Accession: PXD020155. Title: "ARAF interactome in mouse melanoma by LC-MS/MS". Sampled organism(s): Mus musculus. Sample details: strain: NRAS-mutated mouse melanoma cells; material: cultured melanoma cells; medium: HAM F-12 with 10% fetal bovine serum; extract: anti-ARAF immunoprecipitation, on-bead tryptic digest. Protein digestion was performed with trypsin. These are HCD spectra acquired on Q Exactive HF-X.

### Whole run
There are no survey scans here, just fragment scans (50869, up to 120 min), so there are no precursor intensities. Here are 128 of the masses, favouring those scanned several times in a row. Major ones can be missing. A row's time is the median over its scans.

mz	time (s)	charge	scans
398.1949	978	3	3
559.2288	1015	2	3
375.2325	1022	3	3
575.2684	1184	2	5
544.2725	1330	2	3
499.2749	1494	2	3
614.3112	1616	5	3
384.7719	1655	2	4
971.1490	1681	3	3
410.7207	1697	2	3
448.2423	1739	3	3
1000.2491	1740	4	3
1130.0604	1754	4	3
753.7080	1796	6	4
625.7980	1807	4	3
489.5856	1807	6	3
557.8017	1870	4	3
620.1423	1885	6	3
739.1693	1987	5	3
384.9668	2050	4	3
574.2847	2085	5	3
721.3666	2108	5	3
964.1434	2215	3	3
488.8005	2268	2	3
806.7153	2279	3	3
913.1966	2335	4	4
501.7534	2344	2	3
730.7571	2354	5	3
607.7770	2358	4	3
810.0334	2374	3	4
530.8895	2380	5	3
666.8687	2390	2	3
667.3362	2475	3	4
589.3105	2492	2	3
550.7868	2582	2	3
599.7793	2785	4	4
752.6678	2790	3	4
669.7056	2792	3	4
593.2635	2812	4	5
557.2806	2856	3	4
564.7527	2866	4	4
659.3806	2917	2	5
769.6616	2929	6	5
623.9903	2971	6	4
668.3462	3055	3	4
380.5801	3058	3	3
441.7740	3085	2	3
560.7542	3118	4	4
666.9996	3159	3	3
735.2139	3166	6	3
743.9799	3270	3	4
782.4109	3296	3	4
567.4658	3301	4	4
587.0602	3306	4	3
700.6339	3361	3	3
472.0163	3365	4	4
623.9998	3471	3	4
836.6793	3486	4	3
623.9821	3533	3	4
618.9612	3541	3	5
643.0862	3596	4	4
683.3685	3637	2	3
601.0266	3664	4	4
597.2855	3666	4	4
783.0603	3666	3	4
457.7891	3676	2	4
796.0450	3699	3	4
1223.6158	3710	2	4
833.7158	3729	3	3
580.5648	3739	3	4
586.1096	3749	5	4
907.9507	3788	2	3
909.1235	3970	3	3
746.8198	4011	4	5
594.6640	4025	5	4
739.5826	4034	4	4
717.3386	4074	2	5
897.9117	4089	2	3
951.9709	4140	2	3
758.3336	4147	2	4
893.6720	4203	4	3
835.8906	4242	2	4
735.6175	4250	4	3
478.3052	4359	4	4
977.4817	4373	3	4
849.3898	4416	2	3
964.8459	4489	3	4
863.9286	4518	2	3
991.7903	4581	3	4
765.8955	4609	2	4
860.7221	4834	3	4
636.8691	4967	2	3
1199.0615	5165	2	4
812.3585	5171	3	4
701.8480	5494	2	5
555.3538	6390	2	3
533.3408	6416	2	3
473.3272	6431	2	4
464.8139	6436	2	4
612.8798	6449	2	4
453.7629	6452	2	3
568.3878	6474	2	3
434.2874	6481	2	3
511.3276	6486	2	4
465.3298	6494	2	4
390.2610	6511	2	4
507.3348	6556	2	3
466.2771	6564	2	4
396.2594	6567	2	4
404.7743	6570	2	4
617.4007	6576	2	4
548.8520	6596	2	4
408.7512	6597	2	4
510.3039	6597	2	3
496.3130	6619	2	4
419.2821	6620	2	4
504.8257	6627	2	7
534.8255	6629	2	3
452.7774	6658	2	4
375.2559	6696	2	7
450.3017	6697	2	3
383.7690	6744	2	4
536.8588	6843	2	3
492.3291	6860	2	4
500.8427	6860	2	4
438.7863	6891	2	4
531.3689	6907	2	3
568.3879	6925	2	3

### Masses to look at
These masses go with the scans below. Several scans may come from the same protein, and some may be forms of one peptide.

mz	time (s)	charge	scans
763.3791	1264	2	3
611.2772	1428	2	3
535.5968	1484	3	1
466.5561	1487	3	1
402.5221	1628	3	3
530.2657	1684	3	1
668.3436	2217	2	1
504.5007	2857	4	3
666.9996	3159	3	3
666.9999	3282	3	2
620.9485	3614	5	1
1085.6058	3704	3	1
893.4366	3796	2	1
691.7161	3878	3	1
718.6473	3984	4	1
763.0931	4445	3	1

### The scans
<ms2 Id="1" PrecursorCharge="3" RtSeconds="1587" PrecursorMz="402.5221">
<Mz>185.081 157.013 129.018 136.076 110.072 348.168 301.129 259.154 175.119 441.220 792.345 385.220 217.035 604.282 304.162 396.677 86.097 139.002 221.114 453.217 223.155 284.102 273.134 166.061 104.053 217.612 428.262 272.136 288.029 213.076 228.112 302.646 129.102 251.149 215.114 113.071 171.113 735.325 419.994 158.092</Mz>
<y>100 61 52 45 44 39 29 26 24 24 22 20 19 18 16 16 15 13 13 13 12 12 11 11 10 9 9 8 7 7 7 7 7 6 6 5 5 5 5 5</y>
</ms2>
Sequences that fit:
* YHLGMYHER	confident, 99%
What each peak is:
- Imm-L/I, 86.10
- Imm-M, 104.05
- Imm-H, 110.07
- Imm-Y, 136.08
- y1-NH3, 158.09
- int LG, 171.11
- y1, 175.12
- y3²⁺, 221.11
- int HL-CO, 223.16
- int HL, 251.15
- a2, 273.13
- b2, 301.13
- y4²⁺, 302.65
- y2, 304.16
- y8³⁺, 348.17
- y6²⁺, 396.68
- y3, 441.22
- y7²⁺, 453.22
- y4, 604.28
- y5, 735.33
- y6, 792.35

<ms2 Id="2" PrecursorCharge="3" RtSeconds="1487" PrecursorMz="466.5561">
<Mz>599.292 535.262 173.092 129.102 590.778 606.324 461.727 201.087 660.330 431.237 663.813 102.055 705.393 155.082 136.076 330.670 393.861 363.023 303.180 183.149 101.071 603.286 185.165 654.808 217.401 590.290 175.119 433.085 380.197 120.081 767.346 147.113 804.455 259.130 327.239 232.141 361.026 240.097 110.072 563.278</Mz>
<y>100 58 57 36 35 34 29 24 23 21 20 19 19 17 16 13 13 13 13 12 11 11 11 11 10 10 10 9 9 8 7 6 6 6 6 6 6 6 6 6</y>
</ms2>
Sequences that fit:
* AEQFYRGDAQGR	confident, 99%
What each peak is:
- Imm-Q, 101.07
- Imm-E, 102.06
- Imm-F, 120.08
- Imm-Y, 136.08
- a2, 173.09
- y1, 175.12
- b2, 201.09
- y2, 232.14
- y7²⁺, 380.20
- y4, 431.24
- y8²⁺, 461.73
- y9²⁺, 535.26
- y10-H2O²⁺, 590.29
- y10-NH3²⁺, 590.78
- y10²⁺, 599.29
- y6, 603.29
- y11-H2O²⁺, 654.81
- y11²⁺, 663.81

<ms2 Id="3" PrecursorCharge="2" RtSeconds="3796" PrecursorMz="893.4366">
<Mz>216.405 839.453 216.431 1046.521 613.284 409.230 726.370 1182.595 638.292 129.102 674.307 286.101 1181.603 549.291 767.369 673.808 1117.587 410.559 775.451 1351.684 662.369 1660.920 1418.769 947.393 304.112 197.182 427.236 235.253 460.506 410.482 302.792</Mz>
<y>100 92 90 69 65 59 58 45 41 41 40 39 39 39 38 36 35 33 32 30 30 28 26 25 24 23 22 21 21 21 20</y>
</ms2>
Sequences that fit:
* SSEMGIENVILGM[Oxidation]PHR	fairly confident, 90%
What each peak is:
- b3-H2O, 286.10
- b3, 304.11
- y3, 409.23
- y5, 613.28
- y6-CH4SO, 662.37
- y6, 726.37
- y7-CH4SO, 775.45
- y7, 839.45
- y10, 1181.60

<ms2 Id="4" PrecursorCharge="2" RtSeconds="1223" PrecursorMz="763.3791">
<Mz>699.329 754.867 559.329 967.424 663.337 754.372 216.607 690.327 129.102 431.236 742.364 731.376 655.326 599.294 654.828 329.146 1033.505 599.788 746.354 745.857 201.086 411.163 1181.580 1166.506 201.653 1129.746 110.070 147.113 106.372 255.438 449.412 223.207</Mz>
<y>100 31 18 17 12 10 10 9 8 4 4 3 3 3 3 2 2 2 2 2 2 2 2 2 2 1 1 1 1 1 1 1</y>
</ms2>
Compared with scan 2, the neutral mass is about 128.10 Da heavier. Shared peaks include that scan's b2. Shifted by that mass, divided by the ion's charge: that scan's y4 to 559.33 (y5 here), y6 to 731.38 (y7 here), y10²⁺ to 663.34 (y11²⁺ here).
Sequences that fit:
* AEQFYRGDAQGRK	confident, 99%
What each peak is:
- y1-H2O, 129.10
- y1, 147.11
- b2, 201.09
- b3, 329.15
- y5, 559.33
- y11-NH3²⁺, 654.83
- y11-NH3²⁺ isotope, 655.33
- y11²⁺, 663.34
- b12²⁺, 690.33
- y7, 731.38
- precursor-H2O²⁺, 754.37
- precursor-NH3²⁺, 754.87
- b8, 967.42
- y9-NH3, 1033.51
- b10, 1166.51

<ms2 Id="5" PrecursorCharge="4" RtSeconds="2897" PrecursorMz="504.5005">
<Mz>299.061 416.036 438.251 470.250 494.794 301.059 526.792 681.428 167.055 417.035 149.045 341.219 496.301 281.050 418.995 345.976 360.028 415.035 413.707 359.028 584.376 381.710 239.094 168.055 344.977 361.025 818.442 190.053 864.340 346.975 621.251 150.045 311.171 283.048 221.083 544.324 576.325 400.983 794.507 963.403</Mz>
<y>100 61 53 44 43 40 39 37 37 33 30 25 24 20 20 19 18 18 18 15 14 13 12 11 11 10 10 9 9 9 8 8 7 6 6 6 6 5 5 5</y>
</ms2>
Sequences that fit:
* SSEM[Oxidation]GIENVILGM[Oxidation]PHRGR	fairly confident, 90%
What each peak is:
- y7-CH4SO²⁺, 381.71
- y7²⁺, 413.71
- y8-CH4SO²⁺, 438.25
- y8²⁺, 470.25
- y9-CH4SO²⁺, 494.79
- y9²⁺, 526.79
- y10-CH4SO²⁺, 544.32
- y10²⁺, 576.33
- b6, 621.25
- b8, 864.34
- b9, 963.40

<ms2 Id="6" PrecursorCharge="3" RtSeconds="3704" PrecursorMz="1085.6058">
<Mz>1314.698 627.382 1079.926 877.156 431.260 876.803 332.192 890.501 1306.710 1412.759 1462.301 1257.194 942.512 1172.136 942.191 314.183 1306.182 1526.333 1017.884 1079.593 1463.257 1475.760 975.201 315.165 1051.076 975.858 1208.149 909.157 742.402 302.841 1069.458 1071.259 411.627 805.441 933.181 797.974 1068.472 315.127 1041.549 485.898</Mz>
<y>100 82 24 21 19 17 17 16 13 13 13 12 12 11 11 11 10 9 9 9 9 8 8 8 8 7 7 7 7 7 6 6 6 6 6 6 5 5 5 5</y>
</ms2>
Sequences that fit:
* INRVTNRNITLSLVANPSHLEAVDPVVQGK	fairly confident, 90%
What each peak is:
- y3-NH3, 315.17
- y3, 332.19
- y4, 431.26
- y6, 627.38
- y7, 742.40
- b14²⁺, 797.97
- b16²⁺, 890.50
- y10, 1041.55
- b19²⁺, 1051.08
- precursor-H2O³⁺, 1079.59
- precursor-NH3³⁺, 1079.93
- b21²⁺, 1172.14
- b23²⁺, 1257.19
- b24-NH3²⁺, 1306.18
- b24²⁺, 1314.70
- b26²⁺, 1412.76
- b27²⁺, 1462.30
- y14, 1475.76
- b28²⁺, 1526.33

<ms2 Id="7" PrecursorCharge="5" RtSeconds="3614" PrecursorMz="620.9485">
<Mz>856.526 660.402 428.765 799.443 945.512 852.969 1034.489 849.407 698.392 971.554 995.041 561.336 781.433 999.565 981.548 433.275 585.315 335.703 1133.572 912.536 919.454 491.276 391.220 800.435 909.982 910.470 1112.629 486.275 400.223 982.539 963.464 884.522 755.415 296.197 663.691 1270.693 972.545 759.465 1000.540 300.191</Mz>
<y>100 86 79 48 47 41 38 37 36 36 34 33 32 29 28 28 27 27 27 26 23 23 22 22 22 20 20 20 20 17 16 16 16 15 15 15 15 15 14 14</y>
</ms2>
Sequences that fit:
* VTNRNITLSLVANPSHLEAVDPVVQGKTK	confident, 99%
What each peak is:
- int PVV, 296.20
- int SLV, 300.19
- b7-H2O²⁺, 391.22
- b7²⁺, 400.22
- y8²⁺, 428.77
- y4, 433.28
- y9²⁺, 486.28
- b9-H2O²⁺, 491.28
- y5, 561.34
- b5, 585.32
- y6, 660.40
- y19³⁺, 663.69
- b6, 698.39
- y7, 759.47
- b22³⁺, 781.43
- b7, 799.44
- y16²⁺, 852.97
- y8, 856.53
- y17²⁺, 909.98
- b8, 912.54
- y18²⁺, 945.51
- y9, 971.55
- b9-H2O, 981.55
- b9-NH3, 982.54
- y19²⁺, 995.04
- b9, 999.57
- b10, 1112.63
- y12, 1270.69

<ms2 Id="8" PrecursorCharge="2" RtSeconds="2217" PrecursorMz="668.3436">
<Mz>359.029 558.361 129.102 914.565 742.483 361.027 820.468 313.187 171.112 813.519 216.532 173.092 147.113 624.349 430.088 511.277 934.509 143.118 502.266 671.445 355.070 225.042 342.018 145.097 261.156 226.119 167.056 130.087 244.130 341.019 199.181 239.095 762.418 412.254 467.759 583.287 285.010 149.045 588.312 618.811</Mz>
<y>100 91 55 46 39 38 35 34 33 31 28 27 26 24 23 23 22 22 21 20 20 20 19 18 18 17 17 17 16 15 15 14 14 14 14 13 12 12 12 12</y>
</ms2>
Sequences that fit:
* VAAEWRNTFNK	leaning, 75%
* none of these	doubtful, 25%
What each peak is:
- y1-H2O, 129.10
- y1-NH3, 130.09
- a2, 143.12
- y1, 147.11
- b2, 171.11
- y2-NH3, 244.13
- y2, 261.16
- y9²⁺, 583.29
- y10²⁺, 618.81

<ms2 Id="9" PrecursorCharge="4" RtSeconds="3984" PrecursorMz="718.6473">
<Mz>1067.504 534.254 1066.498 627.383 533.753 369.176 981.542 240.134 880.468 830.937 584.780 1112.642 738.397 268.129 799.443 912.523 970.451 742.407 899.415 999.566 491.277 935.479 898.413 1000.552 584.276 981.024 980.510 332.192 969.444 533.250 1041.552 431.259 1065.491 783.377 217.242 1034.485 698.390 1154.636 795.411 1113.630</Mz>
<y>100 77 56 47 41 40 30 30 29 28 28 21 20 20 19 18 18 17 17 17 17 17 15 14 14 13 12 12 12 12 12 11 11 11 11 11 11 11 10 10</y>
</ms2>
Relative to scan 7, the neutral mass is about 229.15 Da lighter. Shared peaks include scan 7's b6, b7, b8, b9 and b10. Moved by the same mass: that scan's y5 to 332.19 (y3 here), y6 to 431.26 (y4 here), y8 to 627.38 (y6 here), y9 to 742.41 (y7 here), y12 to 1041.55 (y10 here).
Sequences that fit:
* VTNRNITLSLVANPSHLEAVDPVVQGK	confident, 99%
What each peak is:
- y3, 332.19
- y4, 431.26
- b9-H2O²⁺, 491.28
- y6, 627.38
- b6, 698.39
- y14²⁺, 738.40
- y7, 742.41
- y15²⁺, 795.41
- b7, 799.44
- y16²⁺, 830.94
- y17²⁺, 880.47
- b8, 912.52
- y19²⁺, 980.51
- b9-H2O, 981.54
- b9, 999.57
- y10, 1041.55
- b10, 1112.64
- y11, 1154.64

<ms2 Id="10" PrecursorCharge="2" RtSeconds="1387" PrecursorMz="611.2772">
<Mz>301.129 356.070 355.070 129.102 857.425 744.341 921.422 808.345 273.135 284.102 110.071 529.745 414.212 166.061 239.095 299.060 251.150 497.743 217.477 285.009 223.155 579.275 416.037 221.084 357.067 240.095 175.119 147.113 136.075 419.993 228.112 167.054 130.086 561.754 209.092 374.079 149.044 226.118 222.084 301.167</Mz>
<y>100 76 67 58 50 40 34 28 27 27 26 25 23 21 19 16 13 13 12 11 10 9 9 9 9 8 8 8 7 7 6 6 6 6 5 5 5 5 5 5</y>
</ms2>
Against scan 1, this peptide measures about 16.00 Da heavier. Shared peaks include scan 1's b2 and y1. Moved by the same mass: that scan's y6 to 808.35.
Sequences that fit:
* YHLGM[Oxidation]YHER	confident, 99%
What each peak is:
- Imm-H, 110.07
- Imm-Y, 136.08
- y1, 175.12
- a2, 273.14
- b2, 301.13
- b3, 414.21
- y8-CH4SO²⁺, 497.74
- y8²⁺, 529.75
- precursor-CH4SO²⁺, 579.28
- y6-CH4SO, 744.34
- y6, 808.35
- y7-CH4SO, 857.43
- y7, 921.42

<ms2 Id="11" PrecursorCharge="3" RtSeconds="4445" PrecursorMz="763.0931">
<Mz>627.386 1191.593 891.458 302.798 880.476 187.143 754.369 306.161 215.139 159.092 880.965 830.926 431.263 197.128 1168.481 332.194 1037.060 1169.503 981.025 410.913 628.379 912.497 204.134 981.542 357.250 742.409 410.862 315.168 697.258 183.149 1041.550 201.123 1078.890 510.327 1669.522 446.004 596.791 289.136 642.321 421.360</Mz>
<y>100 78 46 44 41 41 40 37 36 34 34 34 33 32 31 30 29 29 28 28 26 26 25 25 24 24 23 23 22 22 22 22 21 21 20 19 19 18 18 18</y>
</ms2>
Against scan 9, this peptide measures about 584.30 Da lighter. Shared peaks include scan 9's y3, y4, y6, y7, y10, y16²⁺ and y17²⁺. Shifted by that mass: scan 9's b7 to 215.14 (b2 here).
Sequences that fit:
* ITLSLVANPSHLEAVDPVVQGK	fairly confident, 90%
What each peak is:
- a2, 187.14
- b2-H2O, 197.13
- int LS, 201.12
- y2, 204.13
- b2, 215.14
- y3-NH3, 315.17
- y3, 332.19
- y4, 431.26
- b5-H2O, 510.33
- y6, 627.39
- y7, 742.41
- y16²⁺, 830.93
- y17²⁺, 880.48
- y9, 912.50
- y20²⁺, 1037.06
- y10, 1041.55

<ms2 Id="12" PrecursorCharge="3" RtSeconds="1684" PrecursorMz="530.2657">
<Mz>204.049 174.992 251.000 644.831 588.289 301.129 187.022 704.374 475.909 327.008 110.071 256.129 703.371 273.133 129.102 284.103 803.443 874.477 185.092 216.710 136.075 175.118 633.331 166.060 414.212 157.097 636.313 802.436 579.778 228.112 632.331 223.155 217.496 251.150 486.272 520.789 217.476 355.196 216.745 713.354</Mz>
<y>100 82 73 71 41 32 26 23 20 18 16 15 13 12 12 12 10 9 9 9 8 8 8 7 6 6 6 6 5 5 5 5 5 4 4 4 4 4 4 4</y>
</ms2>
Compared with scan 1, the neutral mass is about 383.23 Da heavier. The peaks in common include that scan's b2 and y1. Shifted by that mass, divided by the ion's charge: that scan's y6²⁺ to 588.29 (y9²⁺ here), y7²⁺ to 644.83 (y10²⁺ here), y8³⁺ to 475.91 (y11³⁺ here).
Sequences that fit:
* YHLGMYHERINR	fairly confident, 90%
What each peak is:
- Imm-H, 110.07
- Imm-Y, 136.08
- y1, 175.12
- a2, 273.13
- b2, 301.13
- b3, 414.21
- y11³⁺, 475.91
- y9-NH3²⁺, 579.78
- y9²⁺, 588.29
- y10-NH3²⁺, 636.31
- y10²⁺, 644.83
- y11²⁺, 713.35
Apparently also in the isolation window: SPAVATEVQR, charge 2, m/z 529.29; its peaks: b2 185.09, b3 256.13, b4 355.20, y5 632.33, y6 703.37, y7 802.44

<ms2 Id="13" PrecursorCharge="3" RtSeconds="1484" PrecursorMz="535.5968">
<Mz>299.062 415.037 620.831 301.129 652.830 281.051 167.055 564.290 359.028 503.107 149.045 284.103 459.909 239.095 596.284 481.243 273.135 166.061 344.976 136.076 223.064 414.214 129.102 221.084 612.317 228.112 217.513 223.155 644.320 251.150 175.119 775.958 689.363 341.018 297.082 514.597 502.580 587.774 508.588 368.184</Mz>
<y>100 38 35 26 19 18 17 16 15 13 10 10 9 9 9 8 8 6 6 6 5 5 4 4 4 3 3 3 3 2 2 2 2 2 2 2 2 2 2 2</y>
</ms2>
Compared with scan 12, the neutral mass is about 15.99 Da heavier. Shared peaks include scan 12's b2, b3 and y1. Moved by the same mass, divided by the ion's charge: that scan's y9²⁺ to 596.28, y10²⁺ to 652.83, y11³⁺ to 481.24.
Sequences that fit:
* YHLGM[Oxidation]YHERINR	fairly confident, 90%
What each peak is:
- Imm-Y, 136.08
- y1, 175.12
- a2, 273.14
- b2, 301.13
- b3, 414.21
- y11³⁺, 481.24
- y9-CH4SO²⁺, 564.29
- y9-NH3²⁺, 587.77
- y9²⁺, 596.28
- y10-CH4SO²⁺, 620.83
- y10-NH3²⁺, 644.32
- y10²⁺, 652.83

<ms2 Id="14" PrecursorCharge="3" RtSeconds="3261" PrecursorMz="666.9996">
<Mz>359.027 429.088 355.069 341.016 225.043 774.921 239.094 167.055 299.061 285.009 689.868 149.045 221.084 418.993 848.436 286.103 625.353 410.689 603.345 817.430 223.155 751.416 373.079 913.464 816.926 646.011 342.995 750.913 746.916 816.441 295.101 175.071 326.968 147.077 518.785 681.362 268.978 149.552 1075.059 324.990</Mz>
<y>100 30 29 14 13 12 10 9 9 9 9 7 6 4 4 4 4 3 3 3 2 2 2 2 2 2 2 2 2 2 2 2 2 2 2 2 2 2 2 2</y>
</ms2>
Sequences that fit:
* SSEM[Oxidation]GIENVILGMPHRGR	fairly confident, 90%
What each peak is:
- a2, 147.08
- b2, 175.07
- b3-H2O, 286.10
- y9²⁺, 518.79
- y11²⁺, 625.35
- y12-NH3²⁺, 681.36
- y12²⁺, 689.87
- y14²⁺, 774.92
- y15-CH4SO²⁺, 816.44
- y15²⁺, 848.44

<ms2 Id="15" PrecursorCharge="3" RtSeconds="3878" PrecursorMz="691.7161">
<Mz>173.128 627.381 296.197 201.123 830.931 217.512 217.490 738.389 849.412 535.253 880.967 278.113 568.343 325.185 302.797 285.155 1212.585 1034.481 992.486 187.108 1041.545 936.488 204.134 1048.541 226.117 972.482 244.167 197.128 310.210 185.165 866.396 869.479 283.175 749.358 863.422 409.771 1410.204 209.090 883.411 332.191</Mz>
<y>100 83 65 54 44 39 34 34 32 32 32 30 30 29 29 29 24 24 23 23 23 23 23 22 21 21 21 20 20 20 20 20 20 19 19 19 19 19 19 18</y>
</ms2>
Relative to scan 11, the neutral mass is about 214.13 Da lighter. The peaks in common include scan 11's y2, y3, y6, y10 and y16²⁺.
Sequences that fit:
* LSLVANPSHLEAVDPVVQGK	fairly confident, 90%
What each peak is:
- a2, 173.13
- y2-NH3, 187.11
- b2, 201.12
- y2, 204.13
- int VAN, 285.16
- b3-H2O, 296.20
- y3, 332.19
- y6, 627.38
- y14²⁺, 738.39
- y16²⁺, 830.93
- y10, 1041.55

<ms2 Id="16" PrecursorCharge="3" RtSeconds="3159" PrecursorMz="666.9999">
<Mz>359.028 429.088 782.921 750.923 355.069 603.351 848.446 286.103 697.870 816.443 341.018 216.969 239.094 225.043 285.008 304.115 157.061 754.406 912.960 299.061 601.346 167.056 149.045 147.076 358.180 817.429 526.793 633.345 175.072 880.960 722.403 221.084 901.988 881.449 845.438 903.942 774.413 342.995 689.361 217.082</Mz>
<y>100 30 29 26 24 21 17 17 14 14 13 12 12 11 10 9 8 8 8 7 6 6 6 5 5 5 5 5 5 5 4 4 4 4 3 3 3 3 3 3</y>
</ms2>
Sequences that fit:
* SSEMGIENVILGM[Oxidation]PHRGR	fairly confident, 90%
What each peak is:
- a2, 147.08
- b2-H2O, 157.06
- b2, 175.07
- b3-H2O, 286.10
- b3, 304.12
- y9²⁺, 526.79
- y11-CH4SO²⁺, 601.35
- y11²⁺, 633.35
- y12-NH3²⁺, 689.36
- y12²⁺, 697.87
- y14-CH4SO²⁺, 750.92
- y13²⁺, 754.41
- y14-NH3²⁺, 774.41
- y14²⁺, 782.92
- y15-CH4SO²⁺, 816.44
- y15²⁺, 848.45
- y16-CH4SO²⁺, 880.96
- b17-H2O²⁺, 903.94
- y16²⁺, 912.96

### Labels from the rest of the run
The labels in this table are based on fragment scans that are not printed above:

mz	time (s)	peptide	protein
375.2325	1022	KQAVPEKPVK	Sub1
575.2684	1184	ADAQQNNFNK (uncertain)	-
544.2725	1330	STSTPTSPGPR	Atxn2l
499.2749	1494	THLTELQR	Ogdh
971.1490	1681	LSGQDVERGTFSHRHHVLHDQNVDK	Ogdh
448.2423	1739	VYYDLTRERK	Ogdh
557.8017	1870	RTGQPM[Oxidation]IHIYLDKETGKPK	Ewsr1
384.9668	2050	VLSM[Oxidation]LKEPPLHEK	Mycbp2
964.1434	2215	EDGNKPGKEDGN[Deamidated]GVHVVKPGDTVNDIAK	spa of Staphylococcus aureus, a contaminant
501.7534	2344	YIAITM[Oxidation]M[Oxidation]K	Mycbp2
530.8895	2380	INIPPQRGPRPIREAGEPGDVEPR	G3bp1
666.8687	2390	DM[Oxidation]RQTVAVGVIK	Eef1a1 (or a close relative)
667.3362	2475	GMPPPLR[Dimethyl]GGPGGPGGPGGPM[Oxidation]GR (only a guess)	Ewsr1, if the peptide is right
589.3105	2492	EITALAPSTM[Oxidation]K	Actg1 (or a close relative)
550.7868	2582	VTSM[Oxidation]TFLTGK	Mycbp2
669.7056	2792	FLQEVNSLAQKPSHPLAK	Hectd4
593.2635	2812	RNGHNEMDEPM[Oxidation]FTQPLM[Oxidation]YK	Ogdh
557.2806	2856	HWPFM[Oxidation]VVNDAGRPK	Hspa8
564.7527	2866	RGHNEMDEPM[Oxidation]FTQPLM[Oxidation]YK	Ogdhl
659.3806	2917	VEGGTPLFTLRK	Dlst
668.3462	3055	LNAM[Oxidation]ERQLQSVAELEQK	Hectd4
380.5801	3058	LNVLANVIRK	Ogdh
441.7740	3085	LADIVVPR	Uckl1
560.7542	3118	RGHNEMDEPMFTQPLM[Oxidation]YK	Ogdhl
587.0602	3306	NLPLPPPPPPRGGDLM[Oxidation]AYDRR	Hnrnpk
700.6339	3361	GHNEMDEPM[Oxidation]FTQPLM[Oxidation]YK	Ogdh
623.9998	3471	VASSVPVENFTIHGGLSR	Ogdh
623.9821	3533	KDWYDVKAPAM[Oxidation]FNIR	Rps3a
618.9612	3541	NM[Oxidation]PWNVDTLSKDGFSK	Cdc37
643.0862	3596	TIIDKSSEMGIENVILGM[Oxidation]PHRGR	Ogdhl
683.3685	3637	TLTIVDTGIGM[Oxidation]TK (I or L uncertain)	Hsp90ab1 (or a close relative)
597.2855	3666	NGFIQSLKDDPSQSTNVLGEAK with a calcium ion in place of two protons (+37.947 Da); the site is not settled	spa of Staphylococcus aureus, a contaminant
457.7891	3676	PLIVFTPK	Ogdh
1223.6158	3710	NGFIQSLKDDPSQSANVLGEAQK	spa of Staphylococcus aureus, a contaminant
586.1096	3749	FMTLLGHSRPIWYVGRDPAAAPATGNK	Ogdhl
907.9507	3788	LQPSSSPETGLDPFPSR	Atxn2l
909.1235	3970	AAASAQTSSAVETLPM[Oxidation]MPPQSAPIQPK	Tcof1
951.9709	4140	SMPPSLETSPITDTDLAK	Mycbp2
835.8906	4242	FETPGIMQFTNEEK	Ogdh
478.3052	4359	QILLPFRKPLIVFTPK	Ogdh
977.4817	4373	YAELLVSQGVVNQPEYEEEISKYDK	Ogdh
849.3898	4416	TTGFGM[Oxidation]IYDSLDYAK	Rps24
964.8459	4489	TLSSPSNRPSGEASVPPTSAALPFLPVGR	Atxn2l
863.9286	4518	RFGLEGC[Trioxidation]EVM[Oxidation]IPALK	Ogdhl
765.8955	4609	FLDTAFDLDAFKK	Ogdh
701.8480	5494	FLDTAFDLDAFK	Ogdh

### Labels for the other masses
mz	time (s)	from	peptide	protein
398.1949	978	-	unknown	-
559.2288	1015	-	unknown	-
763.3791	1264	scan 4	AEQFYRGDAQGRK	Ogdhl
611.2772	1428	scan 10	YHLGM[Oxidation]YHER	Ogdhl
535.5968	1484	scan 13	YHLGM[Oxidation]YHERINR	Ogdhl
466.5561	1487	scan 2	AEQFYRGDAQGR	Ogdhl
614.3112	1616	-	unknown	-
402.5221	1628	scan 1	YHLGMYHER	Ogdhl
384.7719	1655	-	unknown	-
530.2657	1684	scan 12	YHLGMYHERINR	Ogdhl
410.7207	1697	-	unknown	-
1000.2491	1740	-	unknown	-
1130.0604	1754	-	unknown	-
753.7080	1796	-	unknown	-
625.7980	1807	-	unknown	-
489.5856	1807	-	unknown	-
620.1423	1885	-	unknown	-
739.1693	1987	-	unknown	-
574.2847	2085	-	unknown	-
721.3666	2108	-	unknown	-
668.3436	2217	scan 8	VAAEWRNTFNK (uncertain)	Ogdhl, if the peptide is right
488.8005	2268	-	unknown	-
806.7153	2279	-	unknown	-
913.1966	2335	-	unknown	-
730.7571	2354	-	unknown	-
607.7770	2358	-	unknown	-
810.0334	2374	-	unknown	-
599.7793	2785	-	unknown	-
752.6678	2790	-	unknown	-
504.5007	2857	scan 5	SSEM[Oxidation]GIENVILGM[Oxidation]PHRGR	Ogdhl
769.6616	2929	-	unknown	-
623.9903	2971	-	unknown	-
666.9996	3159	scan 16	SSEMGIENVILGM[Oxidation]PHRGR	Ogdhl
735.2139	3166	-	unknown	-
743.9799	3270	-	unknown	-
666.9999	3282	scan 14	SSEM[Oxidation]GIENVILGMPHRGR	Ogdhl
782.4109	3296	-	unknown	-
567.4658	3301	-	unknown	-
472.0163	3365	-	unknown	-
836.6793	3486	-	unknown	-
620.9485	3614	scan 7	VTNRNITLSLVANPSHLEAVDPVVQGKTK	Ogdhl
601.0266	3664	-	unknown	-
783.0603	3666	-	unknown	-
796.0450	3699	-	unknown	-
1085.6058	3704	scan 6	INRVTNRNITLSLVANPSHLEAVDPVVQGK	Ogdhl
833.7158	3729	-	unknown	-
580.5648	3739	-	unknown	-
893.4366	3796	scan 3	SSEMGIENVILGM[Oxidation]PHR	Ogdhl
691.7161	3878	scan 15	LSLVANPSHLEAVDPVVQGK	Ogdhl
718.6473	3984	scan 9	VTNRNITLSLVANPSHLEAVDPVVQGK	Ogdhl
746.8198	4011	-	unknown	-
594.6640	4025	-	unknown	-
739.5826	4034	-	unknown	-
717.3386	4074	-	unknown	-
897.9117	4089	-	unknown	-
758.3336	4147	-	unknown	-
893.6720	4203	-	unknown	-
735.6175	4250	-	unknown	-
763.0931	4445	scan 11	ITLSLVANPSHLEAVDPVVQGK	Ogdhl
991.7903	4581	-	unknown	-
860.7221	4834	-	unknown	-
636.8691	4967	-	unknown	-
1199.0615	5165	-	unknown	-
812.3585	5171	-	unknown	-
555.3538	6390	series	likely a PEG-type polymer or detergent, one of a series 44.026 Da apart in neutral mass	-
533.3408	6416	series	likely a PEG-type polymer or detergent, one of a series 44.026 Da apart in neutral mass	-
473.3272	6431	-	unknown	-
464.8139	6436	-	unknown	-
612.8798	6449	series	likely a PEG-type polymer or detergent, one of a series 44.026 Da apart in neutral mass	-
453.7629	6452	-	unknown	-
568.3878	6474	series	likely a PEG-type polymer or detergent, one of a series 44.026 Da apart in neutral mass	-
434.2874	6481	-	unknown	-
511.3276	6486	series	likely a PEG-type polymer or detergent, one of a series 44.026 Da apart in neutral mass	-
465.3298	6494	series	likely a PEG-type polymer or detergent, one of a series 44.026 Da apart in neutral mass	-
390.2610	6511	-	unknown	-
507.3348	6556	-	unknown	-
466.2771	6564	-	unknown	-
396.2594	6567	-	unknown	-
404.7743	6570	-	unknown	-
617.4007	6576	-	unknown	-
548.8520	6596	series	likely a PEG-type polymer or detergent, one of a series 44.026 Da apart in neutral mass	-
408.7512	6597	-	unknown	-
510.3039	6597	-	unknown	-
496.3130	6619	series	likely a PEG-type polymer or detergent, one of a series 44.026 Da apart in neutral mass	-
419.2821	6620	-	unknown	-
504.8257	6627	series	likely a PEG-type polymer or detergent, one of a series 44.026 Da apart in neutral mass	-
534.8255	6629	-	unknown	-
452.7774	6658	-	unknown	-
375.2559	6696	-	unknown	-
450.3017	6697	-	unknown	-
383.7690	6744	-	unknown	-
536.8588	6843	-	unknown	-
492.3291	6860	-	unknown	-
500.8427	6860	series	likely a PEG-type polymer or detergent, one of a series 44.026 Da apart in neutral mass	-
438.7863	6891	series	likely a PEG-type polymer or detergent, one of a series 44.026 Da apart in neutral mass	-
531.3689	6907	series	likely a PEG-type polymer or detergent, one of a series 44.026 Da apart in neutral mass	-
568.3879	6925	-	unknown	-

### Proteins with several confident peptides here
- Scans 1, 2, 3, 4, 5, 6, 7, 9, 10, 11, 12, 13, 14, 15 and 16: 11 peptides of 2-oxoglutarate dehydrogenase-like, mitochondrial (Ogdhl, B2RXT3). These scans cover residues 284-301 and 336-389 of its 1010 residues. Scan 8 may belong here too.